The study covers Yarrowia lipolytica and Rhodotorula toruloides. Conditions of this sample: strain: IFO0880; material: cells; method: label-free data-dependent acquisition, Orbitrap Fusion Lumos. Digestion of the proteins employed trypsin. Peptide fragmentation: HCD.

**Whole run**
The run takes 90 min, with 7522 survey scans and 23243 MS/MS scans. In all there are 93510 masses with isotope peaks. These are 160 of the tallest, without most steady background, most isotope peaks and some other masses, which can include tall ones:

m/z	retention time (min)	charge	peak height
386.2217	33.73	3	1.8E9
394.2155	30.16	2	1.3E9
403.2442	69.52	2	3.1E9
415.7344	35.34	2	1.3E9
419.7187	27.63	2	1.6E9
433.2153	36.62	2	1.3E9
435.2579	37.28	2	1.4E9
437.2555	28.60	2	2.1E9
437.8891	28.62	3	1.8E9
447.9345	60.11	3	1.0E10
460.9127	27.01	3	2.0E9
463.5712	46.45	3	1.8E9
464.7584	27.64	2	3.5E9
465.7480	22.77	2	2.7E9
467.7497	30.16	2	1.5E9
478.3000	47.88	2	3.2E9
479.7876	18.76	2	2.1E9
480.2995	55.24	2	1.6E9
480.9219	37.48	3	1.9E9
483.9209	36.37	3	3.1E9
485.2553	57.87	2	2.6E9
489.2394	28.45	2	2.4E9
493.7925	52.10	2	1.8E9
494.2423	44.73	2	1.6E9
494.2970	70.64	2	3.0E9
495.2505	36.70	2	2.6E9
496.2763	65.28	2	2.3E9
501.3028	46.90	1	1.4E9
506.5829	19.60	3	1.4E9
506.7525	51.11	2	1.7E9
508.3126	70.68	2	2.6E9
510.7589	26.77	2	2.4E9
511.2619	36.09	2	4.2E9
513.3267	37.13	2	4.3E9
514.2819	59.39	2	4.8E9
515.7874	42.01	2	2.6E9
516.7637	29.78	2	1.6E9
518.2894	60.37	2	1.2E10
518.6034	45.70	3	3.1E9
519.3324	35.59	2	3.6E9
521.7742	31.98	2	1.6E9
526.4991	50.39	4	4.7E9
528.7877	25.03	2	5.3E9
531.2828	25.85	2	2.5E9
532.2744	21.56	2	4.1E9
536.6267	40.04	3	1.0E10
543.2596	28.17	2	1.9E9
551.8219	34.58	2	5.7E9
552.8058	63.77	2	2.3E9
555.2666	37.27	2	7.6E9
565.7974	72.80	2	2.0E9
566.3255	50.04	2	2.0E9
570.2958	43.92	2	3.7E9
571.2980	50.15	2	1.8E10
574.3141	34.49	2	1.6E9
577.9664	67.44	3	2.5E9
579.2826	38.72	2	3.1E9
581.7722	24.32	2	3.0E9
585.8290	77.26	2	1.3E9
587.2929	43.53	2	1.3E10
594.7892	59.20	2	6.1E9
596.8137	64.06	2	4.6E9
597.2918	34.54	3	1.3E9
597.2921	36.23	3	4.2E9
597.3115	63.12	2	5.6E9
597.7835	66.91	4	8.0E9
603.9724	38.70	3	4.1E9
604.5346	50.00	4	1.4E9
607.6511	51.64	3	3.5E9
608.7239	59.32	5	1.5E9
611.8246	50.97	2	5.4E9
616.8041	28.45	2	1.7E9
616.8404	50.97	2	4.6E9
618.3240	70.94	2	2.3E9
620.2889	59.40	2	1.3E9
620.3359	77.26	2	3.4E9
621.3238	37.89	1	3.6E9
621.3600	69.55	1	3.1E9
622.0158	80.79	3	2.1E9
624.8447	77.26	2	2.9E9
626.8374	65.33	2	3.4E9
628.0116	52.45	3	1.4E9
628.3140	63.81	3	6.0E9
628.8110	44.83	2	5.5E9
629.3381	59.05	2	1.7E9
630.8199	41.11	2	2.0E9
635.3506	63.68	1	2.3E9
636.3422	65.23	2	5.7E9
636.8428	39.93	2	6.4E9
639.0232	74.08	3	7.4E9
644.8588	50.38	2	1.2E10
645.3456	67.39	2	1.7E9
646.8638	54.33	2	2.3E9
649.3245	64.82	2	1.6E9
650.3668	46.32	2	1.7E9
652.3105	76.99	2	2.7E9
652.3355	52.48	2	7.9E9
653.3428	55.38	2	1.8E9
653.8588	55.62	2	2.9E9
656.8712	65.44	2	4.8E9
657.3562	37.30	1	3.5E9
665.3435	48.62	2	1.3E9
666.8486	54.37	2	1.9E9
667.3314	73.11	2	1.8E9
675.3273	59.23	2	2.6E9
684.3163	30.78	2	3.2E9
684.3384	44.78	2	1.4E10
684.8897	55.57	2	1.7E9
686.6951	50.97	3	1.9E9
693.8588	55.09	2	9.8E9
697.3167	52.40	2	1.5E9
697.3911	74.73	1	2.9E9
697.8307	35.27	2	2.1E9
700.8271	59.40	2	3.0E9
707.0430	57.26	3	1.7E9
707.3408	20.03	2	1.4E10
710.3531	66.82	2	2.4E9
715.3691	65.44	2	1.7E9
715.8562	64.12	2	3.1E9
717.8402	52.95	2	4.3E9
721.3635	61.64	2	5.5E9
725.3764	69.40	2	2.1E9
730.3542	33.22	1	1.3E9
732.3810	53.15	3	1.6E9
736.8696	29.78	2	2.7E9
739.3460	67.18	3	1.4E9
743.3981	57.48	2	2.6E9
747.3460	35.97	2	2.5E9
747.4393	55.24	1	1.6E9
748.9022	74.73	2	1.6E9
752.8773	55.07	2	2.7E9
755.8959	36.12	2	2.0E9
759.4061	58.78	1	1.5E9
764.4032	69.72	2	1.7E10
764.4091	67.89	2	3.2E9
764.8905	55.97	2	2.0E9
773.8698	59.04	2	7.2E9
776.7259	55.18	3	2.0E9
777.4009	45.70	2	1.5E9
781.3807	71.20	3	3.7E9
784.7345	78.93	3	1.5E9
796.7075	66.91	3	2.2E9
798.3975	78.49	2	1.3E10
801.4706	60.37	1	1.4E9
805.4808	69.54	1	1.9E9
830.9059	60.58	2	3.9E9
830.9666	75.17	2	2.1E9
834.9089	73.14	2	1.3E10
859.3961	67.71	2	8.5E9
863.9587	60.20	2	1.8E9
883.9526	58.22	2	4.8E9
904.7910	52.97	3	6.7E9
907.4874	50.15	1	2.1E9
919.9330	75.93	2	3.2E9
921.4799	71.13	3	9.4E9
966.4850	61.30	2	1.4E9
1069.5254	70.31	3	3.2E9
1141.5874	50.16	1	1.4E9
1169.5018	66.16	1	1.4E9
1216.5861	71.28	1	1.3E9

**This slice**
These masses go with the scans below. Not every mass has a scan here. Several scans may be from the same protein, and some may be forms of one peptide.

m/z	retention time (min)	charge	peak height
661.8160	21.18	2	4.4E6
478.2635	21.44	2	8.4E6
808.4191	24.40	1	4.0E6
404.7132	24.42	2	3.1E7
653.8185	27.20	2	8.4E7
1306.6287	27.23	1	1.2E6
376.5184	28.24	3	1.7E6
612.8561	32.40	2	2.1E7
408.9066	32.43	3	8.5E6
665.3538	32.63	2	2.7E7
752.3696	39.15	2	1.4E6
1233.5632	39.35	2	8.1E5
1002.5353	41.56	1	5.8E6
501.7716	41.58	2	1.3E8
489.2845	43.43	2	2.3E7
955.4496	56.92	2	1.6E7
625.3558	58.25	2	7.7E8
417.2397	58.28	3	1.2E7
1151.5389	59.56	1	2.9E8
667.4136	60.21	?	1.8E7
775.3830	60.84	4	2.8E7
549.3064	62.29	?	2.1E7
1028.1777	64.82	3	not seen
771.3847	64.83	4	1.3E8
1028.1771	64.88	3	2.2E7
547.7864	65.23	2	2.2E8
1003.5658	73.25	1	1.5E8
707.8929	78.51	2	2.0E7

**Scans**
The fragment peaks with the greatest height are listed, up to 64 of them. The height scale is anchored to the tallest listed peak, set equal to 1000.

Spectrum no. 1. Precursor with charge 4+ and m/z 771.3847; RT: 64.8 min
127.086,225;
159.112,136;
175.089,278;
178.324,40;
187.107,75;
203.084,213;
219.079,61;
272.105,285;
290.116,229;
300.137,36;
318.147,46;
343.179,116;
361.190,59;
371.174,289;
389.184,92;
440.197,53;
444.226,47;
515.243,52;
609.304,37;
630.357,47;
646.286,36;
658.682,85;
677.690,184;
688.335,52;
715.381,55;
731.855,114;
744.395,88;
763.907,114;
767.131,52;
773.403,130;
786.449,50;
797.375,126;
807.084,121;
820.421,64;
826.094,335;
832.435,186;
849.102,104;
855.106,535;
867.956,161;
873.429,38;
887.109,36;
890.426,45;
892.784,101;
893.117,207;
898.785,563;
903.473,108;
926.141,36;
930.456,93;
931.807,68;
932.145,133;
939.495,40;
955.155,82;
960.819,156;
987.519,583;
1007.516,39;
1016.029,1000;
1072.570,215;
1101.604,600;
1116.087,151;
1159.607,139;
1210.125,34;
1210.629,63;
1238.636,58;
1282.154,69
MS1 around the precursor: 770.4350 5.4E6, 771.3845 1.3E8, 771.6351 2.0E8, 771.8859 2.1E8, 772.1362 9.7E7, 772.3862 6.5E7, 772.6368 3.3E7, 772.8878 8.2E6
Marked peaks: 630.357 y(6); 786.449 y(8); 1101.604 y(11); 763.907 y(15) 2+; 832.435 y(16) 2+; 867.956 y(17) 2+; 903.473 y(18) 2+; 987.519 y(20) 2+; 658.682 y(20) 3+; 1016.029 y(21) 2+; 677.690 y(21) 3+; 1072.570 y(22) 2+; 715.381 y(22) 3+; 1116.087 y(23) 2+; 744.395 y(23) 3+; 1159.607 y(24) 2+; 773.403 y(24) 3+; 1210.125 y(25) 2+; 807.084 y(25) 3+; 1238.636 y(26) 2+; 826.094 y(26) 3+; 1282.154 y(27) 2+; 855.106 y(27) 3+; 898.785 y(28) 3+; 931.807 y(29) 3+; 960.819 y(30) 3+; 203.084 b(2); 290.116 b(3); 389.184 b(4); 1007.516 y(21)-NH3 2+; 272.105 b(3)-H2O; 371.174 b(4)-H2O; 175.089 a(2); 361.190 a(4); 767.131 p-NH3 4+; 159.112 internal SV-CO; 187.107 internal SV; 219.079 internal MS; 300.137 internal MSV-H2O; 318.147 internal MSV; 932.145 y(29) 3+ 13C; 1210.629 y(25) 2+ 13C
Shortlist:
  AMSVMSGTSSLGPAAAHGRPDPFAGVTSPGLR	99%
Source protein: Muniscin C-terminal mu homology domain-domain containing protein (AAT19DRAFT_10565, A0A2S9ZZ47)

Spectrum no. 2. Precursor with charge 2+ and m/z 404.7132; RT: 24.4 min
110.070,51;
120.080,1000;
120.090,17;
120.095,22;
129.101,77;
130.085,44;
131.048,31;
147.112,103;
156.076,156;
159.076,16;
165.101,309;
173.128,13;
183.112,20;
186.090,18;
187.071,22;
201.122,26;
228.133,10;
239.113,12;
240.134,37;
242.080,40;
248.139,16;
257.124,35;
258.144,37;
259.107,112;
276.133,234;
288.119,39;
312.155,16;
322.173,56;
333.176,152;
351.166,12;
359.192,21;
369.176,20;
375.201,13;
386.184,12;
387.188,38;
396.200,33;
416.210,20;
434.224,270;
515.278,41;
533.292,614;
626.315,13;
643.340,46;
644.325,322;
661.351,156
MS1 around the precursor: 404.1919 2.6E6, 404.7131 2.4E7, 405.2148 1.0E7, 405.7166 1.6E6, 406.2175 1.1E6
Marked peaks: 147.112 y(1); 333.176 y(3); 434.224 y(4); 533.292 y(5); 661.351 y(6); 276.133 b(2); 375.201 b(3); 129.101 y(1)-H2O; 130.085 y(1)-NH3; 258.144 y(2)-H2O; 416.210 y(4)-H2O; 515.278 y(5)-H2O; 643.340 y(6)-H2O; 644.325 y(6)-NH3; 322.173 y(6)-H2O 2+; 259.107 b(2)-NH3; 248.139 a(2); 396.200 p-NH3 2+; 159.076 internal TG; 173.128 internal VT-CO; 183.112 internal VT-H2O; 187.071 internal GE; 201.122 internal VT; 228.133 internal QV; 288.119 internal TGE; 387.188 internal VTGE; 120.080 imm F
Shortlist:
  FQVTGEK	85%
Source protein: BY PROTMAP: gi|472582588|gb|EMS20266.1| translocation protein SEC63 [Rhodosporidium toruloides NP11] gi|647399092|emb|CDR43531.1| RHTO0S08e02718g1_1 [Rhodosporidium toruloides] (FGENESH: predicted gene_5.366, A0A0K3CEI6)

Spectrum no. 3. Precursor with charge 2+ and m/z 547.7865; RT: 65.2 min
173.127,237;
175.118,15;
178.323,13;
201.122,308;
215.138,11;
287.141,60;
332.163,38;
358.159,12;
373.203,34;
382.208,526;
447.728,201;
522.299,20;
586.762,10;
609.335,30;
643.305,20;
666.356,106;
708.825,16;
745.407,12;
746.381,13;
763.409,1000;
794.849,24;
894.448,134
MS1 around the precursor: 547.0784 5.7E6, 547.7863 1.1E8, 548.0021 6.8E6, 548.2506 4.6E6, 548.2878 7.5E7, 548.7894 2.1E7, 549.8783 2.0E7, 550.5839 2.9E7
Marked peaks: 175.118 y(1); 522.299 y(4); 609.335 y(5); 666.356 y(6); 763.409 y(7); 382.208 y(7) 2+; 894.448 y(8); 447.728 y(8) 2+; 201.122 b(2); 332.163 b(3); 746.381 y(7)-NH3; 373.203 y(7)-H2O 2+; 173.127 a(2)
Shortlist:
  SLMPGSSLFR	99%
Source protein: Muniscin C-terminal mu homology domain-domain containing protein (AAT19DRAFT_10565, A0A2S9ZZ47)

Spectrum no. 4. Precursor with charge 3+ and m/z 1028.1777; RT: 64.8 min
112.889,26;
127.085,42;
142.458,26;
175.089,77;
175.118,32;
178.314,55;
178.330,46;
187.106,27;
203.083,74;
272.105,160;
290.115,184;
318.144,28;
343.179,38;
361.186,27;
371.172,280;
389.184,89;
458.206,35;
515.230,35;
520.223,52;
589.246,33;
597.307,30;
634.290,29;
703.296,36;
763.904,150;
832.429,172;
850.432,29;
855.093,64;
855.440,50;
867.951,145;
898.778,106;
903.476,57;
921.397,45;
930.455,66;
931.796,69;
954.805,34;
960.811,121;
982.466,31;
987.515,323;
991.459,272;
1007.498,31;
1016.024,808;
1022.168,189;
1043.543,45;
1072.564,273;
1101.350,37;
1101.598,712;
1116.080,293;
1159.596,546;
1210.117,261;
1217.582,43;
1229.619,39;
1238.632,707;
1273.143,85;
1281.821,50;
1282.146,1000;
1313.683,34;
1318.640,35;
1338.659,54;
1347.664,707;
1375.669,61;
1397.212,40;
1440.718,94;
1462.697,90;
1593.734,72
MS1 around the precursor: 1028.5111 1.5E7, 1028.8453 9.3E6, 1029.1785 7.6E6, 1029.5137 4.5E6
Same neutral mass as scan 1, in a different charge state and at about the same time. Shared peaks include scan 1's y(21) 2+, y(22) 2+, y(23) 2+, y(24) 2+, y(25) 2+, y(26) 2+, y(27) 2+ and y(30) 3+.
Marked peaks: 175.118 y(1); 1101.598 y(11); 1313.683 y(13); 763.904 y(15) 2+; 832.429 y(16) 2+; 867.951 y(17) 2+; 903.476 y(18) 2+; 987.515 y(20) 2+; 1016.024 y(21) 2+; 1072.564 y(22) 2+; 1116.080 y(23) 2+; 1159.596 y(24) 2+; 1210.117 y(25) 2+; 1238.632 y(26) 2+; 1282.146 y(27) 2+; 1347.664 y(28) 2+; 1397.212 y(29) 2+; 1440.718 y(30) 2+; 960.811 y(30) 3+; 203.083 b(2); 290.115 b(3); 389.184 b(4); 520.223 b(5); 991.459 b(21) 2+; 1229.619 y(26)-H2O 2+; 1273.143 y(27)-H2O 2+; 1338.659 y(28)-H2O 2+; 272.105 b(3)-H2O; 371.172 b(4)-H2O; 589.246 b(6)-H2O; 175.089 a(2); 361.186 a(4); 1022.168 p-H2O 3+; 187.106 internal SV; 318.144 internal MSV
Shortlist:
  AMSVMSGTSSLGPAAAHGRPDPFAGVTSPGLR	99%
Source protein: Muniscin C-terminal mu homology domain-domain containing protein (AAT19DRAFT_10565, A0A2S9ZZ47)

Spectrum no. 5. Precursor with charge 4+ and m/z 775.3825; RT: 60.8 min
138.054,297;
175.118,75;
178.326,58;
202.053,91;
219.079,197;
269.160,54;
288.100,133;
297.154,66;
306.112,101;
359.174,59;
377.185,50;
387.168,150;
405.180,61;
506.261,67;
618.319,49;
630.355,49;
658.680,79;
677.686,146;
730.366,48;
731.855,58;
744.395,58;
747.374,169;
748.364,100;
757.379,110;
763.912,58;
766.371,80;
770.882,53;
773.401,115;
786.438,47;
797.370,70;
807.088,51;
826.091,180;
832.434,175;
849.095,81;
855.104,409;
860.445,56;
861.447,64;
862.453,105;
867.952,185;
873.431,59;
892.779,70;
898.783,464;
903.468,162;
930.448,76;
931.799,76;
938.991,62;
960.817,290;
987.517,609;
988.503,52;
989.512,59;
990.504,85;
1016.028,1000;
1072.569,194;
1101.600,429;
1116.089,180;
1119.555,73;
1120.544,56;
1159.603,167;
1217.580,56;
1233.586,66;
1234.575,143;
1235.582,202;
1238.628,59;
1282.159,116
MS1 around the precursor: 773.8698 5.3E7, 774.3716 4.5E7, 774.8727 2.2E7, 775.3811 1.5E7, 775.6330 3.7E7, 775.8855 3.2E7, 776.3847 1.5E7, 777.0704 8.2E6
Against scan 4, this peptide measures about 15.99 Da heavier. Recurring here: scan 4's y(20) 2+, y(21) 2+, y(22) 2+, y(23) 2+, y(24) 2+, y(26) 2+, y(27) 2+ and y(30) 3+. Shifted by that mass: scan 4's b(2) to 219.079, b(3) to 306.112, b(4) to 405.180.
Marked peaks: 175.118 y(1); 630.355 y(6); 786.438 y(8); 1101.600 y(11); 763.912 y(15) 2+; 832.434 y(16) 2+; 867.952 y(17) 2+; 903.468 y(18) 2+; 938.991 y(19) 2+; 987.517 y(20) 2+; 658.680 y(20) 3+; 1016.028 y(21) 2+; 677.686 y(21) 3+; 1072.569 y(22) 2+; 1116.089 y(23) 2+; 744.395 y(23) 3+; 1159.603 y(24) 2+; 773.401 y(24) 3+; 807.088 y(25) 3+; 1238.628 y(26) 2+; 826.091 y(26) 3+; 1282.159 y(27) 2+; 855.104 y(27) 3+; 898.783 y(28) 3+; 931.799 y(29) 3+; 960.817 y(30) 3+; 219.079 b(2); 306.112 b(3); 405.180 b(4); 288.100 b(3)-H2O; 387.168 b(4)-H2O; 377.185 a(4); 770.882 p-H2O 4+; 297.154 internal GPAA
Shortlist:
  AM(ox)SVMSGTSSLGPAAAHGRPDPFAGVTSPGLR	99%
Source protein: Muniscin C-terminal mu homology domain-domain containing protein (AAT19DRAFT_10565, A0A2S9ZZ47)

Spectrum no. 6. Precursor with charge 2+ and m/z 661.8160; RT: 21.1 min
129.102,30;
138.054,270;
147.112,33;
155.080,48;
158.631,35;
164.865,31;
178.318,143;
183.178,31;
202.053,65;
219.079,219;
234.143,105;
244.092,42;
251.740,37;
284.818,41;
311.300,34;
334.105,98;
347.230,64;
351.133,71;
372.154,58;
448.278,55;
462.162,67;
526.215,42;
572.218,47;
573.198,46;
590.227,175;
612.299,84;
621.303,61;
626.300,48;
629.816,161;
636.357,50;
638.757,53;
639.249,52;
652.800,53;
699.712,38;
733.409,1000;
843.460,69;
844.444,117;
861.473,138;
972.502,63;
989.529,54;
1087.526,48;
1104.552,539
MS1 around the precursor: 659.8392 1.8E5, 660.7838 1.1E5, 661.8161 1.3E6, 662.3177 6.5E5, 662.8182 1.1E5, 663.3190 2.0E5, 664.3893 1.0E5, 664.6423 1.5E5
Marked peaks: 147.112 y(1); 234.143 y(2); 347.230 y(3); 448.278 y(4); 636.357 y(6); 733.409 y(7); 861.473 y(8); 989.529 y(9); 1104.552 y(10); 626.300 y(11) 2+; 219.079 b(2); 334.105 b(3); 462.162 b(4); 590.227 b(5); 129.102 y(1)-H2O; 843.460 y(8)-H2O; 844.444 y(8)-NH3; 972.502 y(9)-NH3; 1087.526 y(10)-NH3; 155.080 b(2)-CH4SO; 572.218 b(5)-H2O; 573.198 b(5)-NH3; 629.816 p-CH4SO 2+; 652.800 p-H2O 2+; 244.092 internal DQ; 372.154 internal DQQ
Shortlist:
  AM(ox)DQQPSTTLSK	99%
Source protein: BY PROTMAP: gi|647394383|emb|CDR35612.1| RHTO0S01e03246g1_1 [Rhodosporidium toruloides] (FGENESH: predicted gene_10.214, A0A0K3CQN2)

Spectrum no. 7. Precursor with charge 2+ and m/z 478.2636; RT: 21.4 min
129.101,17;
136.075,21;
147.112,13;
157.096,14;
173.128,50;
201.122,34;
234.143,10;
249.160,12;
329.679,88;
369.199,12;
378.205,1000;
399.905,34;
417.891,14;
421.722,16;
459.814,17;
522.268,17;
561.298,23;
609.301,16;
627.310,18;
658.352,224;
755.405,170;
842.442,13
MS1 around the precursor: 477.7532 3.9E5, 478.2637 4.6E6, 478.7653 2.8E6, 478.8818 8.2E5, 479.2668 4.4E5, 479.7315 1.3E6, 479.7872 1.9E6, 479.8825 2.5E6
Marked peaks: 147.112 y(1); 234.143 y(2); 561.298 y(6); 658.352 y(7); 329.679 y(7) 2+; 755.405 y(8); 378.205 y(8) 2+; 842.442 y(9); 421.722 y(9) 2+; 201.122 b(2); 129.101 y(1)-H2O; 369.199 y(8)-H2O 2+; 173.128 a(2); 522.268 internal PPGQAA
Shortlist:
  LSPPGQAASK	99%
Source protein: BY PROTMAP: gi|472582588|gb|EMS20266.1| translocation protein SEC63 [Rhodosporidium toruloides NP11] gi|647399092|emb|CDR43531.1| RHTO0S08e02718g1_1 [Rhodosporidium toruloides] (FGENESH: predicted gene_5.366, A0A0K3CEI6)

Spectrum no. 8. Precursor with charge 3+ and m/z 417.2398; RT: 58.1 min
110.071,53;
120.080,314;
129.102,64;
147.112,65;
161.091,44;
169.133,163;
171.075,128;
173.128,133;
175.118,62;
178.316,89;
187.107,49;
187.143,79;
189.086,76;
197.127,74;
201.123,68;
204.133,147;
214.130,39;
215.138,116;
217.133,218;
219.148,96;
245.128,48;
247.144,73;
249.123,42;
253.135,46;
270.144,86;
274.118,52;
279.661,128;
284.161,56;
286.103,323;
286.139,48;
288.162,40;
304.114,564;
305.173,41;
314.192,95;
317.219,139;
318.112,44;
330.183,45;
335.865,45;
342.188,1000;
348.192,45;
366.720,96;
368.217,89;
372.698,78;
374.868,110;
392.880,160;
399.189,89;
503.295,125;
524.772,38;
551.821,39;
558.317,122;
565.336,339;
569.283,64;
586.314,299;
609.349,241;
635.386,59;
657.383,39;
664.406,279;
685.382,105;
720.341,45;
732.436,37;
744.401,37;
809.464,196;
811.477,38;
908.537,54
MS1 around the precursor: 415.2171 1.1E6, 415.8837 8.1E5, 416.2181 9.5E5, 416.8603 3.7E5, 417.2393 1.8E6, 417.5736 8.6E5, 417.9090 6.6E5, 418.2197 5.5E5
Marked peaks: 147.112 y(1); 204.133 y(2); 317.219 y(3); 565.336 y(5); 664.406 y(6); 811.477 y(7); 908.537 y(8); 214.130 b(2); 342.188 b(3); 586.314 b(5); 685.382 b(6); 129.102 y(1)-H2O; 187.107 y(2)-NH3; 201.123 y(4)-NH3 2+; 569.283 b(5)-NH3; 314.192 a(3); 558.317 a(5); 657.383 a(6); 330.183 internal VFT-H2O; 348.192 internal VFT; 120.080 imm F
Shortlist:
  RGQPFVFTLGK	99%
Source protein: peptidylprolyl isomerase (FGENESH: predicted gene_8.368, A0A0K3CJ25)

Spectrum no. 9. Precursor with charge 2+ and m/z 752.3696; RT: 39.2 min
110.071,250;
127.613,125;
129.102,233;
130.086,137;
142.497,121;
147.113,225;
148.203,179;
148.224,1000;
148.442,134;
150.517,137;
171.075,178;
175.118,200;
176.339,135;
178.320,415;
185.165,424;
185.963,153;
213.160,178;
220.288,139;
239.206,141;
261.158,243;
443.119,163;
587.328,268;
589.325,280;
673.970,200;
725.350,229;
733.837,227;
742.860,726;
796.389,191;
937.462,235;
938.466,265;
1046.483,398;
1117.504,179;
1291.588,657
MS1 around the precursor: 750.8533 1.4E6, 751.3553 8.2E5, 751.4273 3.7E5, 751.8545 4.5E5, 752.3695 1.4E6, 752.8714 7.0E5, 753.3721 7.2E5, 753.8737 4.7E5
Marked peaks: 147.113 y(1); 261.158 y(2); 725.350 y(6); 796.389 y(7); 1046.483 y(9); 1291.588 y(12); 213.160 b(2); 129.102 y(1)-H2O; 130.086 y(1)-NH3; 185.165 a(2)
Shortlist:
  IVSSASYASVYDNK	99%
Source protein: BY PROTMAP: gi|647394383|emb|CDR35612.1| RHTO0S01e03246g1_1 [Rhodosporidium toruloides] (FGENESH: predicted gene_10.214, A0A0K3CQN2)

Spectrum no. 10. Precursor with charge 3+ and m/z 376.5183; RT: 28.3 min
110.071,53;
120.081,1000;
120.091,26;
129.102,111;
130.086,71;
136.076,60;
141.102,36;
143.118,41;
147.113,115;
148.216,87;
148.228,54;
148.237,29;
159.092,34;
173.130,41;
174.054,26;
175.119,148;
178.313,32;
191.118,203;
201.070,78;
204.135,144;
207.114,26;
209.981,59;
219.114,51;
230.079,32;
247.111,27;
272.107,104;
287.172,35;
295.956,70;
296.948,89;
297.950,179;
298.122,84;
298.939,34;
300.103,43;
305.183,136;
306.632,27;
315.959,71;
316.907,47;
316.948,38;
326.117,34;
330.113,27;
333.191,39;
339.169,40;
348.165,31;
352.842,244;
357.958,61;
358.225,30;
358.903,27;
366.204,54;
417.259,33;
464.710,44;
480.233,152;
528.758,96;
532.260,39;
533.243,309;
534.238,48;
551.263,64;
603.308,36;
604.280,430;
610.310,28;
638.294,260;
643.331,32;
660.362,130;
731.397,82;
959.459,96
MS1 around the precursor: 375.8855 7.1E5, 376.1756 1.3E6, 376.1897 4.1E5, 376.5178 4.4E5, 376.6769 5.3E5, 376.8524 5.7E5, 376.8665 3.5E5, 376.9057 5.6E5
Marked peaks: 147.113 y(1); 417.259 y(3); 660.362 y(5); 731.397 y(6); 366.204 y(6) 2+; 959.459 y(7); 480.233 y(7) 2+; 528.758 y(8) 2+; 352.842 y(8) 3+; 129.102 y(1)-H2O; 130.086 y(1)-NH3; 643.331 y(5)-NH3; 141.102 a(2); 159.092 imm W
Shortlist:
  APC(nem)AGWNRK	98%
Source protein: BY PROTMAP: gi|472582588|gb|EMS20266.1| translocation protein SEC63 [Rhodosporidium toruloides NP11] gi|647399092|emb|CDR43531.1| RHTO0S08e02718g1_1 [Rhodosporidium toruloides] (FGENESH: predicted gene_5.366, A0A0K3CEI6)

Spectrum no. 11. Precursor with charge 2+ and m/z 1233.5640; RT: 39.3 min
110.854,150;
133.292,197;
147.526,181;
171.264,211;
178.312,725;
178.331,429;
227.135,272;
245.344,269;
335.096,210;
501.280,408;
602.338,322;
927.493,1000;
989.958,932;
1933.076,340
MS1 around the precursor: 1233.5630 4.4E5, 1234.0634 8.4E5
Marked peaks: 501.280 y(5); 602.338 y(6); 927.493 y(9); 989.958 y(19) 2+
Shortlist:
  AGNSSAPQYASAM(ox)SAEPVETPGTAR	60%
Source protein: Muniscin C-terminal mu homology domain-domain containing protein (AAT19DRAFT_10565, A0A2S9ZZ47), if the peptide is right

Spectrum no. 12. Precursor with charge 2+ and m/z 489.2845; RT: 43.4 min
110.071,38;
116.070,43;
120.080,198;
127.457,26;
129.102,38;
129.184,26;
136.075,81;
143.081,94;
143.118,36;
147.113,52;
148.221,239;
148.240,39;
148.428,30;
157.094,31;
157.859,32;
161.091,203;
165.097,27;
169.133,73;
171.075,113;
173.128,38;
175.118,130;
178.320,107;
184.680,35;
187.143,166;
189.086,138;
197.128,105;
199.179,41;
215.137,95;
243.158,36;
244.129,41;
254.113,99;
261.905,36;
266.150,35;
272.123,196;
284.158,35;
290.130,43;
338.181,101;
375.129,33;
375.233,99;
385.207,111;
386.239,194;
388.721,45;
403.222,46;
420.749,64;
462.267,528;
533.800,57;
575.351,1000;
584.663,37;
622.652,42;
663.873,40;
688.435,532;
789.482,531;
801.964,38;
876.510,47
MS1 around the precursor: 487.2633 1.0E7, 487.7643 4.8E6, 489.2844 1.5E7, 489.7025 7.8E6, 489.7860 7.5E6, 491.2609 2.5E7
Marked peaks: 175.118 y(1); 375.233 y(3); 462.267 y(4); 575.351 y(5); 688.435 y(6); 789.482 y(7); 876.510 y(8); 189.086 b(2); 290.130 b(3); 403.222 b(4); 386.239 y(7)-H2O 2+; 171.075 b(2)-H2O; 272.123 b(3)-H2O; 385.207 b(4)-H2O; 161.091 a(2); 187.143 internal TL-CO; 197.128 internal TL-H2O; 215.137 internal TL
Shortlist:
  TSTLLSTVR	99%
Source protein: Proteasome 26S subunit (FGENESH: predicted gene_5.108, A0A0K3CDM6)

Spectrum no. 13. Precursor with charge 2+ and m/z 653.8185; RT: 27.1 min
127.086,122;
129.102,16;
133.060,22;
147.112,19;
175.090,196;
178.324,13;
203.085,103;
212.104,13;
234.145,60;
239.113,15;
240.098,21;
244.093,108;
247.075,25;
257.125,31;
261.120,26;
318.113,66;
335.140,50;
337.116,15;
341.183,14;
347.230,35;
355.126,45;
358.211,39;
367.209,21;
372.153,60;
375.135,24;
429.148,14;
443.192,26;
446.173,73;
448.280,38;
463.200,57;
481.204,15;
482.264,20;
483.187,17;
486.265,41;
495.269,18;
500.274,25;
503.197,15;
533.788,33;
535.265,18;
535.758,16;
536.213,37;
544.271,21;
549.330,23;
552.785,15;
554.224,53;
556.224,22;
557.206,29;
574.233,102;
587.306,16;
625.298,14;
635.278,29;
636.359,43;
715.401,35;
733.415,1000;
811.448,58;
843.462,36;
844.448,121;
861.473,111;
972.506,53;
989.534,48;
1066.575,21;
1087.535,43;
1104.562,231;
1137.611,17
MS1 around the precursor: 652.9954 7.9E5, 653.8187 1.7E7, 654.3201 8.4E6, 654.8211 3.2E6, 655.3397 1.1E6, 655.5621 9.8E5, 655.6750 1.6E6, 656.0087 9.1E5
Against scan 6, this peptide measures about 16.00 Da lighter. Shared peaks include that scan's y(2), y(3), y(4), y(6), y(7), y(8), y(9) and y(10). Shifted by that mass: scan 6's b(2) to 203.085, b(3) to 318.113, b(4) to 446.173, b(5) to 574.233.
Marked peaks: 147.112 y(1); 234.145 y(2); 347.230 y(3); 448.280 y(4); 549.330 y(5); 636.359 y(6); 733.415 y(7); 367.209 y(7) 2+; 861.473 y(8); 989.534 y(9); 495.269 y(9) 2+; 1104.562 y(10); 552.785 y(10) 2+; 203.085 b(2); 318.113 b(3); 446.173 b(4); 574.233 b(5); 129.102 y(1)-H2O; 715.401 y(7)-H2O; 358.211 y(7)-H2O 2+; 843.462 y(8)-H2O; 844.448 y(8)-NH3; 972.506 y(9)-NH3; 486.265 y(9)-H2O 2+; 1087.535 y(10)-NH3; 544.271 y(10)-NH3 2+; 429.148 b(4)-NH3; 556.224 b(5)-H2O; 557.206 b(5)-NH3; 175.090 a(2); 244.093 internal DQ; 247.075 internal MD; 257.125 internal QQ; 372.153 internal DQQ; 375.135 internal MDQ; 500.274 internal PSTTL; 503.197 internal MDQQ; 587.306 internal PSTTLS
Shortlist:
  AMDQQPSTTLSK	99%
Source protein: BY PROTMAP: gi|647394383|emb|CDR35612.1| RHTO0S01e03246g1_1 [Rhodosporidium toruloides] (FGENESH: predicted gene_10.214, A0A0K3CQN2)

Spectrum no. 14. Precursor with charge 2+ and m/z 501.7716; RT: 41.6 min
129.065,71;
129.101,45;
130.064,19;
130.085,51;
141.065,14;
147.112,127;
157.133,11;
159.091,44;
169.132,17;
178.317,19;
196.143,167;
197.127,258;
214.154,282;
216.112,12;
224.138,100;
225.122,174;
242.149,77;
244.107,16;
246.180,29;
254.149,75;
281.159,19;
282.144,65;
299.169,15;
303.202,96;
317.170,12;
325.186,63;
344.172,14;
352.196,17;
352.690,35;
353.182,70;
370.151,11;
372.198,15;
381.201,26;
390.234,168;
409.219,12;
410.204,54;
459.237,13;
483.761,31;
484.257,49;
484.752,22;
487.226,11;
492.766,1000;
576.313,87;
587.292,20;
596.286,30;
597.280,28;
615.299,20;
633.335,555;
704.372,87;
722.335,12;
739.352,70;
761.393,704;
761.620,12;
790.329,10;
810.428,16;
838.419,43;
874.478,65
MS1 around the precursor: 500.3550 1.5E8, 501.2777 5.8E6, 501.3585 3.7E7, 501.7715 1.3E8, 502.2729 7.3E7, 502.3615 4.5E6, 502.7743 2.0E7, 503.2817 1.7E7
Marked peaks: 147.112 y(1); 246.180 y(2); 303.202 y(3); 390.234 y(4); 576.313 y(5); 633.335 y(6); 317.170 y(6) 2+; 704.372 y(7); 352.690 y(7) 2+; 761.393 y(8); 381.201 y(8) 2+; 874.478 y(9); 242.149 b(2); 299.169 b(3); 129.101 y(1)-H2O; 130.085 y(1)-NH3; 344.172 y(7)-NH3 2+; 372.198 y(8)-H2O 2+; 224.138 b(2)-H2O; 225.122 b(2)-NH3; 281.159 b(3)-H2O; 282.144 b(3)-NH3; 352.196 b(4)-H2O; 353.182 b(4)-NH3; 409.219 b(5)-H2O; 410.204 b(5)-NH3; 596.286 b(6)-NH3; 739.352 b(8)-H2O; 838.419 b(9)-H2O; 214.154 a(2); 492.766 p-H2O 2+; 129.065 internal GA; 216.112 internal GW-CO; 244.107 internal GW; 159.091 imm W
Shortlist:
  QLGAGWSGVK	99%
Source protein: Muniscin C-terminal mu homology domain-domain containing protein (AAT19DRAFT_10565, A0A2S9ZZ47)

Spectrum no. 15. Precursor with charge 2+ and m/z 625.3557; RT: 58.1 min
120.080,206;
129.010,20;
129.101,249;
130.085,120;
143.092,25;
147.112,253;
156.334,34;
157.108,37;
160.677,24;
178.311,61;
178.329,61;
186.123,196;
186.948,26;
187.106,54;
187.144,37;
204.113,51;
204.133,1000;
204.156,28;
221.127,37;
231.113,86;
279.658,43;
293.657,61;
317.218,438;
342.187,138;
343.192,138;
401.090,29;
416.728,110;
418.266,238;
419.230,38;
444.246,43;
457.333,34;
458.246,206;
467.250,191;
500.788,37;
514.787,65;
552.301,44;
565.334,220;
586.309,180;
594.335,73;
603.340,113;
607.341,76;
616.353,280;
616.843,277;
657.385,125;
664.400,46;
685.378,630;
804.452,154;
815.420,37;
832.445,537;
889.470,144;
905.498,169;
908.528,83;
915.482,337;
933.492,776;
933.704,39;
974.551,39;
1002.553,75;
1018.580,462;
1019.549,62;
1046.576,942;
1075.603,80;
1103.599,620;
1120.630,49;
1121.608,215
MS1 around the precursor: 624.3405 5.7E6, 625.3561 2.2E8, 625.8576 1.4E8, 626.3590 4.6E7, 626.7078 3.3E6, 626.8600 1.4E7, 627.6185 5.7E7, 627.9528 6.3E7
The same neutral mass as scan 8, in a different charge state and at about the same time. Shared peaks include that scan's b(5), b(6), y(1), y(2), y(3), y(5), y(6) and y(8).
Marked peaks: 147.112 y(1); 204.133 y(2); 317.218 y(3); 418.266 y(4); 565.334 y(5); 664.400 y(6); 908.528 y(8); 342.187 b(3); 586.309 b(5); 293.657 b(5) 2+; 685.378 b(6); 343.192 b(6) 2+; 832.445 b(7); 416.728 b(7) 2+; 933.492 b(8); 467.250 b(8) 2+; 1046.576 b(9); 1103.599 b(10); 552.301 b(10) 2+; 129.101 y(1)-H2O; 130.085 y(1)-NH3; 186.123 y(2)-H2O; 187.106 y(2)-NH3; 1018.580 y(9)-H2O; 1019.549 y(9)-NH3; 815.420 b(7)-NH3; 915.482 b(8)-H2O; 458.246 b(8)-H2O 2+; 514.787 b(9)-H2O 2+; 657.385 a(6); 804.452 a(7); 905.498 a(8); 1075.603 a(10); 616.353 p-H2O 2+; 616.843 p-NH3 2+; 419.230 internal FTLG; 120.080 imm F
Shortlist:
  RGQPFVFTLGK	99%
Source protein: peptidylprolyl isomerase (FGENESH: predicted gene_8.368, A0A0K3CJ25)

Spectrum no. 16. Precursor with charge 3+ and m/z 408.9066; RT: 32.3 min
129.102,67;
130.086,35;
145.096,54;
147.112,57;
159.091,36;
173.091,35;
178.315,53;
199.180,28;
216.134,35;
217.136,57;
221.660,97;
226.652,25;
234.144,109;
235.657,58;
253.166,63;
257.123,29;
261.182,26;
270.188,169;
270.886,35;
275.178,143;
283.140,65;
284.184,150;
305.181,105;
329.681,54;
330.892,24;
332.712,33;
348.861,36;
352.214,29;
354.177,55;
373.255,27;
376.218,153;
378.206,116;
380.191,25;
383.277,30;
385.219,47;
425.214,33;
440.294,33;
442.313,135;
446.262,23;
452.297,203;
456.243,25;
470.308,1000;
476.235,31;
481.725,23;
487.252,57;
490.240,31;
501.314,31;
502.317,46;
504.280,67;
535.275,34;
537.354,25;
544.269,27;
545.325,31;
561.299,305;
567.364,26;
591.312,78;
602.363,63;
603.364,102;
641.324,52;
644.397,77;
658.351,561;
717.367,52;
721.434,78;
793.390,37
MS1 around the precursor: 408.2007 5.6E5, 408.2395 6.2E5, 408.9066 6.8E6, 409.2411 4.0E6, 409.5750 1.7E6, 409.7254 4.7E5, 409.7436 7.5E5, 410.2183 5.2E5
Compared with scan 7, this peptide measures about 269.19 Da heavier. Shared peaks include scan 7's y(1), y(2), y(6), y(7), y(7) 2+ and y(8) 2+. Moved by the same mass: that scan's b(2) to 470.308 (b(4) here).
Marked peaks: 147.112 y(1); 234.144 y(2); 305.181 y(3); 376.218 y(4); 504.280 y(5); 561.299 y(6); 658.351 y(7); 329.681 y(7) 2+; 378.206 y(8) 2+; 383.277 b(3); 470.308 b(4); 235.657 b(4) 2+; 567.364 b(5); 284.184 b(5) 2+; 332.712 b(6) 2+; 721.434 b(7); 129.102 y(1)-H2O; 130.086 y(1)-NH3; 216.134 y(2)-H2O; 487.252 y(5)-NH3; 544.269 y(6)-NH3; 641.324 y(7)-NH3; 253.166 b(2)-NH3; 452.297 b(4)-H2O; 226.652 b(4)-H2O 2+; 275.178 b(5)-H2O 2+; 352.214 b(7)-H2O 2+; 442.313 a(4); 257.123 internal GQA; 283.140 internal PGQ; 354.177 internal PGQA; 380.191 internal PPGQ; 425.214 internal PGQAA
Shortlist:
  LRLSPPGQAASK	99%
Source protein: BY PROTMAP: gi|472582588|gb|EMS20266.1| translocation protein SEC63 [Rhodosporidium toruloides NP11] gi|647399092|emb|CDR43531.1| RHTO0S08e02718g1_1 [Rhodosporidium toruloides] (FGENESH: predicted gene_5.366, A0A0K3CEI6)

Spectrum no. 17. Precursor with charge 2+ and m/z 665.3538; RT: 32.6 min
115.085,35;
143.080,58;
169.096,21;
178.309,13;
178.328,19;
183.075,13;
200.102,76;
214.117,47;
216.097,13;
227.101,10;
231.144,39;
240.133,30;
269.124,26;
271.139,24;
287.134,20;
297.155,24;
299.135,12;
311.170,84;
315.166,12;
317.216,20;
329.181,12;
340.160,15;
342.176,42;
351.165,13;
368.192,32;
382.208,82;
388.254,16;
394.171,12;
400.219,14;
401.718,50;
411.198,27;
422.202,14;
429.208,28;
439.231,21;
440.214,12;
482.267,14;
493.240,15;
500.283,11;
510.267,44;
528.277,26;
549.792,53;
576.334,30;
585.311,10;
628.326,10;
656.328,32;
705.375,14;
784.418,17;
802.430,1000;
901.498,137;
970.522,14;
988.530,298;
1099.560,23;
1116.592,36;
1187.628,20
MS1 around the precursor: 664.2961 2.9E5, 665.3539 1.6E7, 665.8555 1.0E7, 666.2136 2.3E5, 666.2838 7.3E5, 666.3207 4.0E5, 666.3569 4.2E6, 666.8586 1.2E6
Marked peaks: 317.216 y(3); 388.254 y(4); 576.334 y(6); 705.375 y(7); 802.430 y(8); 401.718 y(8) 2+; 901.498 y(9); 988.530 y(10); 1116.592 y(11); 1187.628 y(12); 143.080 b(2); 214.117 b(3); 342.176 b(4); 429.208 b(5); 528.277 b(6); 784.418 y(8)-H2O; 970.522 y(10)-H2O; 1099.560 y(11)-NH3; 549.792 y(11)-H2O 2+; 585.311 y(12)-H2O 2+; 411.198 b(5)-H2O; 510.267 b(6)-H2O; 115.085 a(2); 500.283 a(6); 200.102 internal AQ; 216.097 internal QS; 227.101 internal PE; 269.124 internal AQS-H2O; 271.139 internal AAQ; 287.134 internal AQS; 297.155 internal QSV-H2O; 315.166 internal QSV
Shortlist:
  AAAQSVPESTAGLK	99%
Source protein: peptidylprolyl isomerase (FGENESH: predicted gene_8.368, A0A0K3CJ25)

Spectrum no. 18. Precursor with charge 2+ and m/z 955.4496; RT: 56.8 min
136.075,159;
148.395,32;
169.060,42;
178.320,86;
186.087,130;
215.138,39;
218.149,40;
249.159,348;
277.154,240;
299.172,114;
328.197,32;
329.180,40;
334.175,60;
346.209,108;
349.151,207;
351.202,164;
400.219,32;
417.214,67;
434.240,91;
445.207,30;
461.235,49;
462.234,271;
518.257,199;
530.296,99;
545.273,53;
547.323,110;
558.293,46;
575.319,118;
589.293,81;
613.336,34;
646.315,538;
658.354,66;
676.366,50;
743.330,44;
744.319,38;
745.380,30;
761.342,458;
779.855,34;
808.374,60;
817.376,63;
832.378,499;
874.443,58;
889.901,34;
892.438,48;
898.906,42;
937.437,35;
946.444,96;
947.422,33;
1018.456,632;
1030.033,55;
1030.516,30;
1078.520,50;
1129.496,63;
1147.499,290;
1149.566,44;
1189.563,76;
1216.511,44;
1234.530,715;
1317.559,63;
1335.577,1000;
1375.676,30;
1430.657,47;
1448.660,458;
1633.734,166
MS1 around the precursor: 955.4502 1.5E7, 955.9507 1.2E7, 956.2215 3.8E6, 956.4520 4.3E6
Marked peaks: 218.149 y(2); 346.209 y(3); 461.235 y(4); 518.257 y(5); 589.293 y(6); 646.315 y(7); 761.342 y(8); 832.378 y(9); 1018.456 y(10); 1147.499 y(11); 1234.530 y(12); 1335.577 y(13); 1448.660 y(14); 1633.734 y(16); 817.376 y(16) 2+; 898.906 y(17) 2+; 277.154 b(2); 334.175 b(3); 462.234 b(4); 575.319 b(5); 676.366 b(6); 892.438 b(8); 1078.520 b(9); 1149.566 b(10); 328.197 y(3)-H2O; 329.180 y(3)-NH3; 743.330 y(8)-H2O; 744.319 y(8)-NH3; 1129.496 y(11)-H2O; 1216.511 y(12)-H2O; 1317.559 y(13)-H2O; 1430.657 y(14)-H2O; 779.855 y(15)-H2O 2+; 808.374 y(16)-H2O 2+; 889.901 y(17)-H2O 2+; 445.207 b(4)-NH3; 558.293 b(5)-NH3; 658.354 b(6)-H2O; 745.380 b(7)-H2O; 249.159 a(2); 434.240 a(4); 547.323 a(5); 946.444 p-H2O 2+; 186.087 internal GQ; 215.138 internal LT; 299.172 internal GQL; 349.151 internal YGQ; 400.219 internal GQLT; 136.075 imm Y
Shortlist:
  LYGQLTSEWAN(deam)GAGDQAK	99%
Source protein: Proteasome 26S subunit (FGENESH: predicted gene_5.108, A0A0K3CDM6)

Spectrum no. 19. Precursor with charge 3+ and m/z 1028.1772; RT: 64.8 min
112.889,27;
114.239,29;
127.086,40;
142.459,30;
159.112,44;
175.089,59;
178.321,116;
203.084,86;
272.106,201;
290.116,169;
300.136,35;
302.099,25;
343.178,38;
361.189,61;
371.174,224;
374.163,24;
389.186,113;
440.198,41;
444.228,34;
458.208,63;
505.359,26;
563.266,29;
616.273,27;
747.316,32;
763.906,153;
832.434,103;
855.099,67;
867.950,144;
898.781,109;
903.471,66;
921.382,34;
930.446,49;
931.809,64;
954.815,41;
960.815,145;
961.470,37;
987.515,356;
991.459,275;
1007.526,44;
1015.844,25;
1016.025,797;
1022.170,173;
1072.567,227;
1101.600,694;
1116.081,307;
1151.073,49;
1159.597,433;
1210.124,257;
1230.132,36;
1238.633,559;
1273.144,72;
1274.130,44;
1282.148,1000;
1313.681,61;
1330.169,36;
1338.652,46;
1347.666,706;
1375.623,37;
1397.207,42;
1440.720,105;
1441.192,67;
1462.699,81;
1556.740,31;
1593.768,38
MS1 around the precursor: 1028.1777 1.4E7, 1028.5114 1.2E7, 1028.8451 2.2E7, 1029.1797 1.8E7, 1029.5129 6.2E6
The same neutral mass as scan 1, in a different charge state and at about the same time. Recurring here: scan 1's y(22) 2+, y(23) 2+, y(24) 2+, y(25) 2+, y(26) 2+, y(27) 2+, y(29) 3+ and y(30) 3+.
Marked peaks: 1101.600 y(11); 1313.681 y(13); 763.906 y(15) 2+; 832.434 y(16) 2+; 867.950 y(17) 2+; 903.471 y(18) 2+; 987.515 y(20) 2+; 1016.025 y(21) 2+; 1072.567 y(22) 2+; 1116.081 y(23) 2+; 1159.597 y(24) 2+; 1210.124 y(25) 2+; 1238.633 y(26) 2+; 1282.148 y(27) 2+; 1347.666 y(28) 2+; 1397.207 y(29) 2+; 931.809 y(29) 3+; 1440.720 y(30) 2+; 960.815 y(30) 3+; 203.084 b(2); 290.116 b(3); 389.186 b(4); 991.459 b(21) 2+; 1230.132 y(26)-NH3 2+; 1273.144 y(27)-H2O 2+; 1338.652 y(28)-H2O 2+; 272.106 b(3)-H2O; 371.174 b(4)-H2O; 747.316 b(8)-H2O; 921.382 b(10)-H2O; 175.089 a(2); 361.189 a(4); 1022.170 p-H2O 3+
Shortlist:
  AMSVMSGTSSLGPAAAHGRPDPFAGVTSPGLR	99%
Source protein: Muniscin C-terminal mu homology domain-domain containing protein (AAT19DRAFT_10565, A0A2S9ZZ47)

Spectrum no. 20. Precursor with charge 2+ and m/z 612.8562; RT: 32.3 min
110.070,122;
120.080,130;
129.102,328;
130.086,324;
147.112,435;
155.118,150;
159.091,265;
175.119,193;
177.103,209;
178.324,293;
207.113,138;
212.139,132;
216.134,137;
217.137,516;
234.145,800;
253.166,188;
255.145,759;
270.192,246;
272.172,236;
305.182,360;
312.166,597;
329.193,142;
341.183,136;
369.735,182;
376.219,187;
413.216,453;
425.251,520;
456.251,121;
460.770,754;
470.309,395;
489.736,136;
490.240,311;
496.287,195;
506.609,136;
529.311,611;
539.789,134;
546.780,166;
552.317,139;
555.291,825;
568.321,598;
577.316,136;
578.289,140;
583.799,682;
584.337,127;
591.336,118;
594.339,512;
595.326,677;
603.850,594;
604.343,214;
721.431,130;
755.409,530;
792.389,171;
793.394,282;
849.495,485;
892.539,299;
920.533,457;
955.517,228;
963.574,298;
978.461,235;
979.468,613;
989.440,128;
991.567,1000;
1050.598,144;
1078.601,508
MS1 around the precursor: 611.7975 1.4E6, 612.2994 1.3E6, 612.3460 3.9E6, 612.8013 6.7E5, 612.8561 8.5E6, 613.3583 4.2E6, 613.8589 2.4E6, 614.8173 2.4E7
Same neutral mass as scan 16, in a different charge state and at about the same time. Recurring here: that scan's b(4), b(7), y(1), y(2), y(3) and y(4).
Marked peaks: 147.112 y(1); 234.145 y(2); 305.182 y(3); 376.219 y(4); 755.409 y(8); 955.517 y(10); 270.192 b(2); 470.309 b(4); 721.431 b(7); 849.495 b(8); 425.251 b(8) 2+; 920.533 b(9); 460.770 b(9) 2+; 991.567 b(10); 496.287 b(10) 2+; 1078.601 b(11); 129.102 y(1)-H2O; 130.086 y(1)-NH3; 216.134 y(2)-H2O; 253.166 b(2)-NH3; 892.539 a(9); 963.574 a(10); 603.850 p-H2O 2+; 604.343 p-NH3 2+
Shortlist:
  LRLSPPGQAASK	99%
Source protein: BY PROTMAP: gi|472582588|gb|EMS20266.1| translocation protein SEC63 [Rhodosporidium toruloides NP11] gi|647399092|emb|CDR43531.1| RHTO0S08e02718g1_1 [Rhodosporidium toruloides] (FGENESH: predicted gene_5.366, A0A0K3CEI6)

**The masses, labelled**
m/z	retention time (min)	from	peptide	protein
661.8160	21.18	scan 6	AM(ox)DQQPSTTLSK	BY PROTMAP: gi|647394383|emb|CDR35612.1| RHTO0S01e03246g1_1 [Rhodosporidium toruloides] (A0A0K3CQN2)
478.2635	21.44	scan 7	LSPPGQAASK	BY PROTMAP: gi|472582588|gb|EMS20266.1| translocation protein SEC63 [Rhodosporidium toruloides NP11] gi|647399092|emb|CDR43531.1| RHTO0S08e02718g1_1 [Rhodosporidium toruloides] (A0A0K3CEI6)
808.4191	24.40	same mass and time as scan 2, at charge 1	FQVTGEK	BY PROTMAP: gi|472582588|gb|EMS20266.1| translocation protein SEC63 [Rhodosporidium toruloides NP11] gi|647399092|emb|CDR43531.1| RHTO0S08e02718g1_1 [Rhodosporidium toruloides] (A0A0K3CEI6)
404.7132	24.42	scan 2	FQVTGEK	BY PROTMAP: gi|472582588|gb|EMS20266.1| translocation protein SEC63 [Rhodosporidium toruloides NP11] gi|647399092|emb|CDR43531.1| RHTO0S08e02718g1_1 [Rhodosporidium toruloides] (A0A0K3CEI6)
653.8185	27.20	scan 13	AMDQQPSTTLSK	BY PROTMAP: gi|647394383|emb|CDR35612.1| RHTO0S01e03246g1_1 [Rhodosporidium toruloides] (A0A0K3CQN2)
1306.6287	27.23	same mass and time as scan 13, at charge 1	AMDQQPSTTLSK	BY PROTMAP: gi|647394383|emb|CDR35612.1| RHTO0S01e03246g1_1 [Rhodosporidium toruloides] (A0A0K3CQN2)
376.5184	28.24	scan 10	APC(nem)AGWNRK	BY PROTMAP: gi|472582588|gb|EMS20266.1| translocation protein SEC63 [Rhodosporidium toruloides NP11] gi|647399092|emb|CDR43531.1| RHTO0S08e02718g1_1 [Rhodosporidium toruloides] (A0A0K3CEI6)
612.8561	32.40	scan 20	LRLSPPGQAASK	BY PROTMAP: gi|472582588|gb|EMS20266.1| translocation protein SEC63 [Rhodosporidium toruloides NP11] gi|647399092|emb|CDR43531.1| RHTO0S08e02718g1_1 [Rhodosporidium toruloides] (A0A0K3CEI6)
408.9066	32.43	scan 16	LRLSPPGQAASK	BY PROTMAP: gi|472582588|gb|EMS20266.1| translocation protein SEC63 [Rhodosporidium toruloides NP11] gi|647399092|emb|CDR43531.1| RHTO0S08e02718g1_1 [Rhodosporidium toruloides] (A0A0K3CEI6)
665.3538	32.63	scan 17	AAAQSVPESTAGLK	peptidylprolyl isomerase (A0A0K3CJ25)
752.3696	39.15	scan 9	IVSSASYASVYDNK	BY PROTMAP: gi|647394383|emb|CDR35612.1| RHTO0S01e03246g1_1 [Rhodosporidium toruloides] (A0A0K3CQN2)
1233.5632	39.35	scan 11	AGNSSAPQYASAM(ox)SAEPVETPGTAR (uncertain)	Muniscin C-terminal mu homology domain-domain containing protein (A0A2S9ZZ47), if the peptide is right
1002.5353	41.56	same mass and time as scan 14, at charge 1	QLGAGWSGVK	Muniscin C-terminal mu homology domain-domain containing protein (A0A2S9ZZ47)
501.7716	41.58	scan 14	QLGAGWSGVK	Muniscin C-terminal mu homology domain-domain containing protein (A0A2S9ZZ47)
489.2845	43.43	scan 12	TSTLLSTVR	Proteasome 26S subunit (A0A0K3CDM6)
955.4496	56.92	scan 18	LYGQLTSEWAN(deam)GAGDQAK	Proteasome 26S subunit (A0A0K3CDM6)
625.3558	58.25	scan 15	RGQPFVFTLGK	peptidylprolyl isomerase (A0A0K3CJ25)
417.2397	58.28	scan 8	RGQPFVFTLGK	peptidylprolyl isomerase (A0A0K3CJ25)
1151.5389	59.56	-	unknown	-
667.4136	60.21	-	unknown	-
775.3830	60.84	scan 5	AM(ox)SVMSGTSSLGPAAAHGRPDPFAGVTSPGLR	Muniscin C-terminal mu homology domain-domain containing protein (A0A2S9ZZ47)
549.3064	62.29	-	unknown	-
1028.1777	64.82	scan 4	AMSVMSGTSSLGPAAAHGRPDPFAGVTSPGLR	Muniscin C-terminal mu homology domain-domain containing protein (A0A2S9ZZ47)
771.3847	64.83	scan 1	AMSVMSGTSSLGPAAAHGRPDPFAGVTSPGLR	Muniscin C-terminal mu homology domain-domain containing protein (A0A2S9ZZ47)
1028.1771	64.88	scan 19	AMSVMSGTSSLGPAAAHGRPDPFAGVTSPGLR	Muniscin C-terminal mu homology domain-domain containing protein (A0A2S9ZZ47)
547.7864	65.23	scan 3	SLMPGSSLFR	Muniscin C-terminal mu homology domain-domain containing protein (A0A2S9ZZ47)
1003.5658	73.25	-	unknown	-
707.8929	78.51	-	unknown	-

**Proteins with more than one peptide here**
- Scans 1, 3, 4, 5, 14 and 19: 3 peptides of Muniscin C-terminal mu homology domain-domain containing protein (AAT19DRAFT_10565, A0A2S9ZZ47). These scans cover residues 89-98, 444-453 and 685-716 of its 974 residues. Scan 11 may belong here too.
- Scans 2, 7, 10, 16 and 20: 4 peptides of BY PROTMAP: gi|472582588|gb|EMS20266.1| translocation protein SEC63 [Rhodosporidium toruloides NP11] gi|647399092|emb|CDR43531.1| RHTO0S08e02718g1_1 [Rhodosporidium toruloides] (FGENESH: predicted gene_5.366, A0A0K3CEI6). These scans cover residues 46-54, 445-451 and 465-476 of its 667 residues.
- Scans 6, 9 and 13: 2 peptides of BY PROTMAP: gi|647394383|emb|CDR35612.1| RHTO0S01e03246g1_1 [Rhodosporidium toruloides] (FGENESH: predicted gene_10.214, A0A0K3CQN2). These scans cover residues 28-41 and 385-396 of its 593 residues.
- Scans 8, 15 and 17: 2 peptides of peptidylprolyl isomerase (FGENESH: predicted gene_8.368, A0A0K3CJ25). These scans cover residues 33-46 and 86-96 of its 159 residues.
- Scans 12 and 18: 2 peptides of Proteasome 26S subunit (FGENESH: predicted gene_5.108, A0A0K3CDM6). These scans cover residues 9-26 and 186-194 of its 294 residues.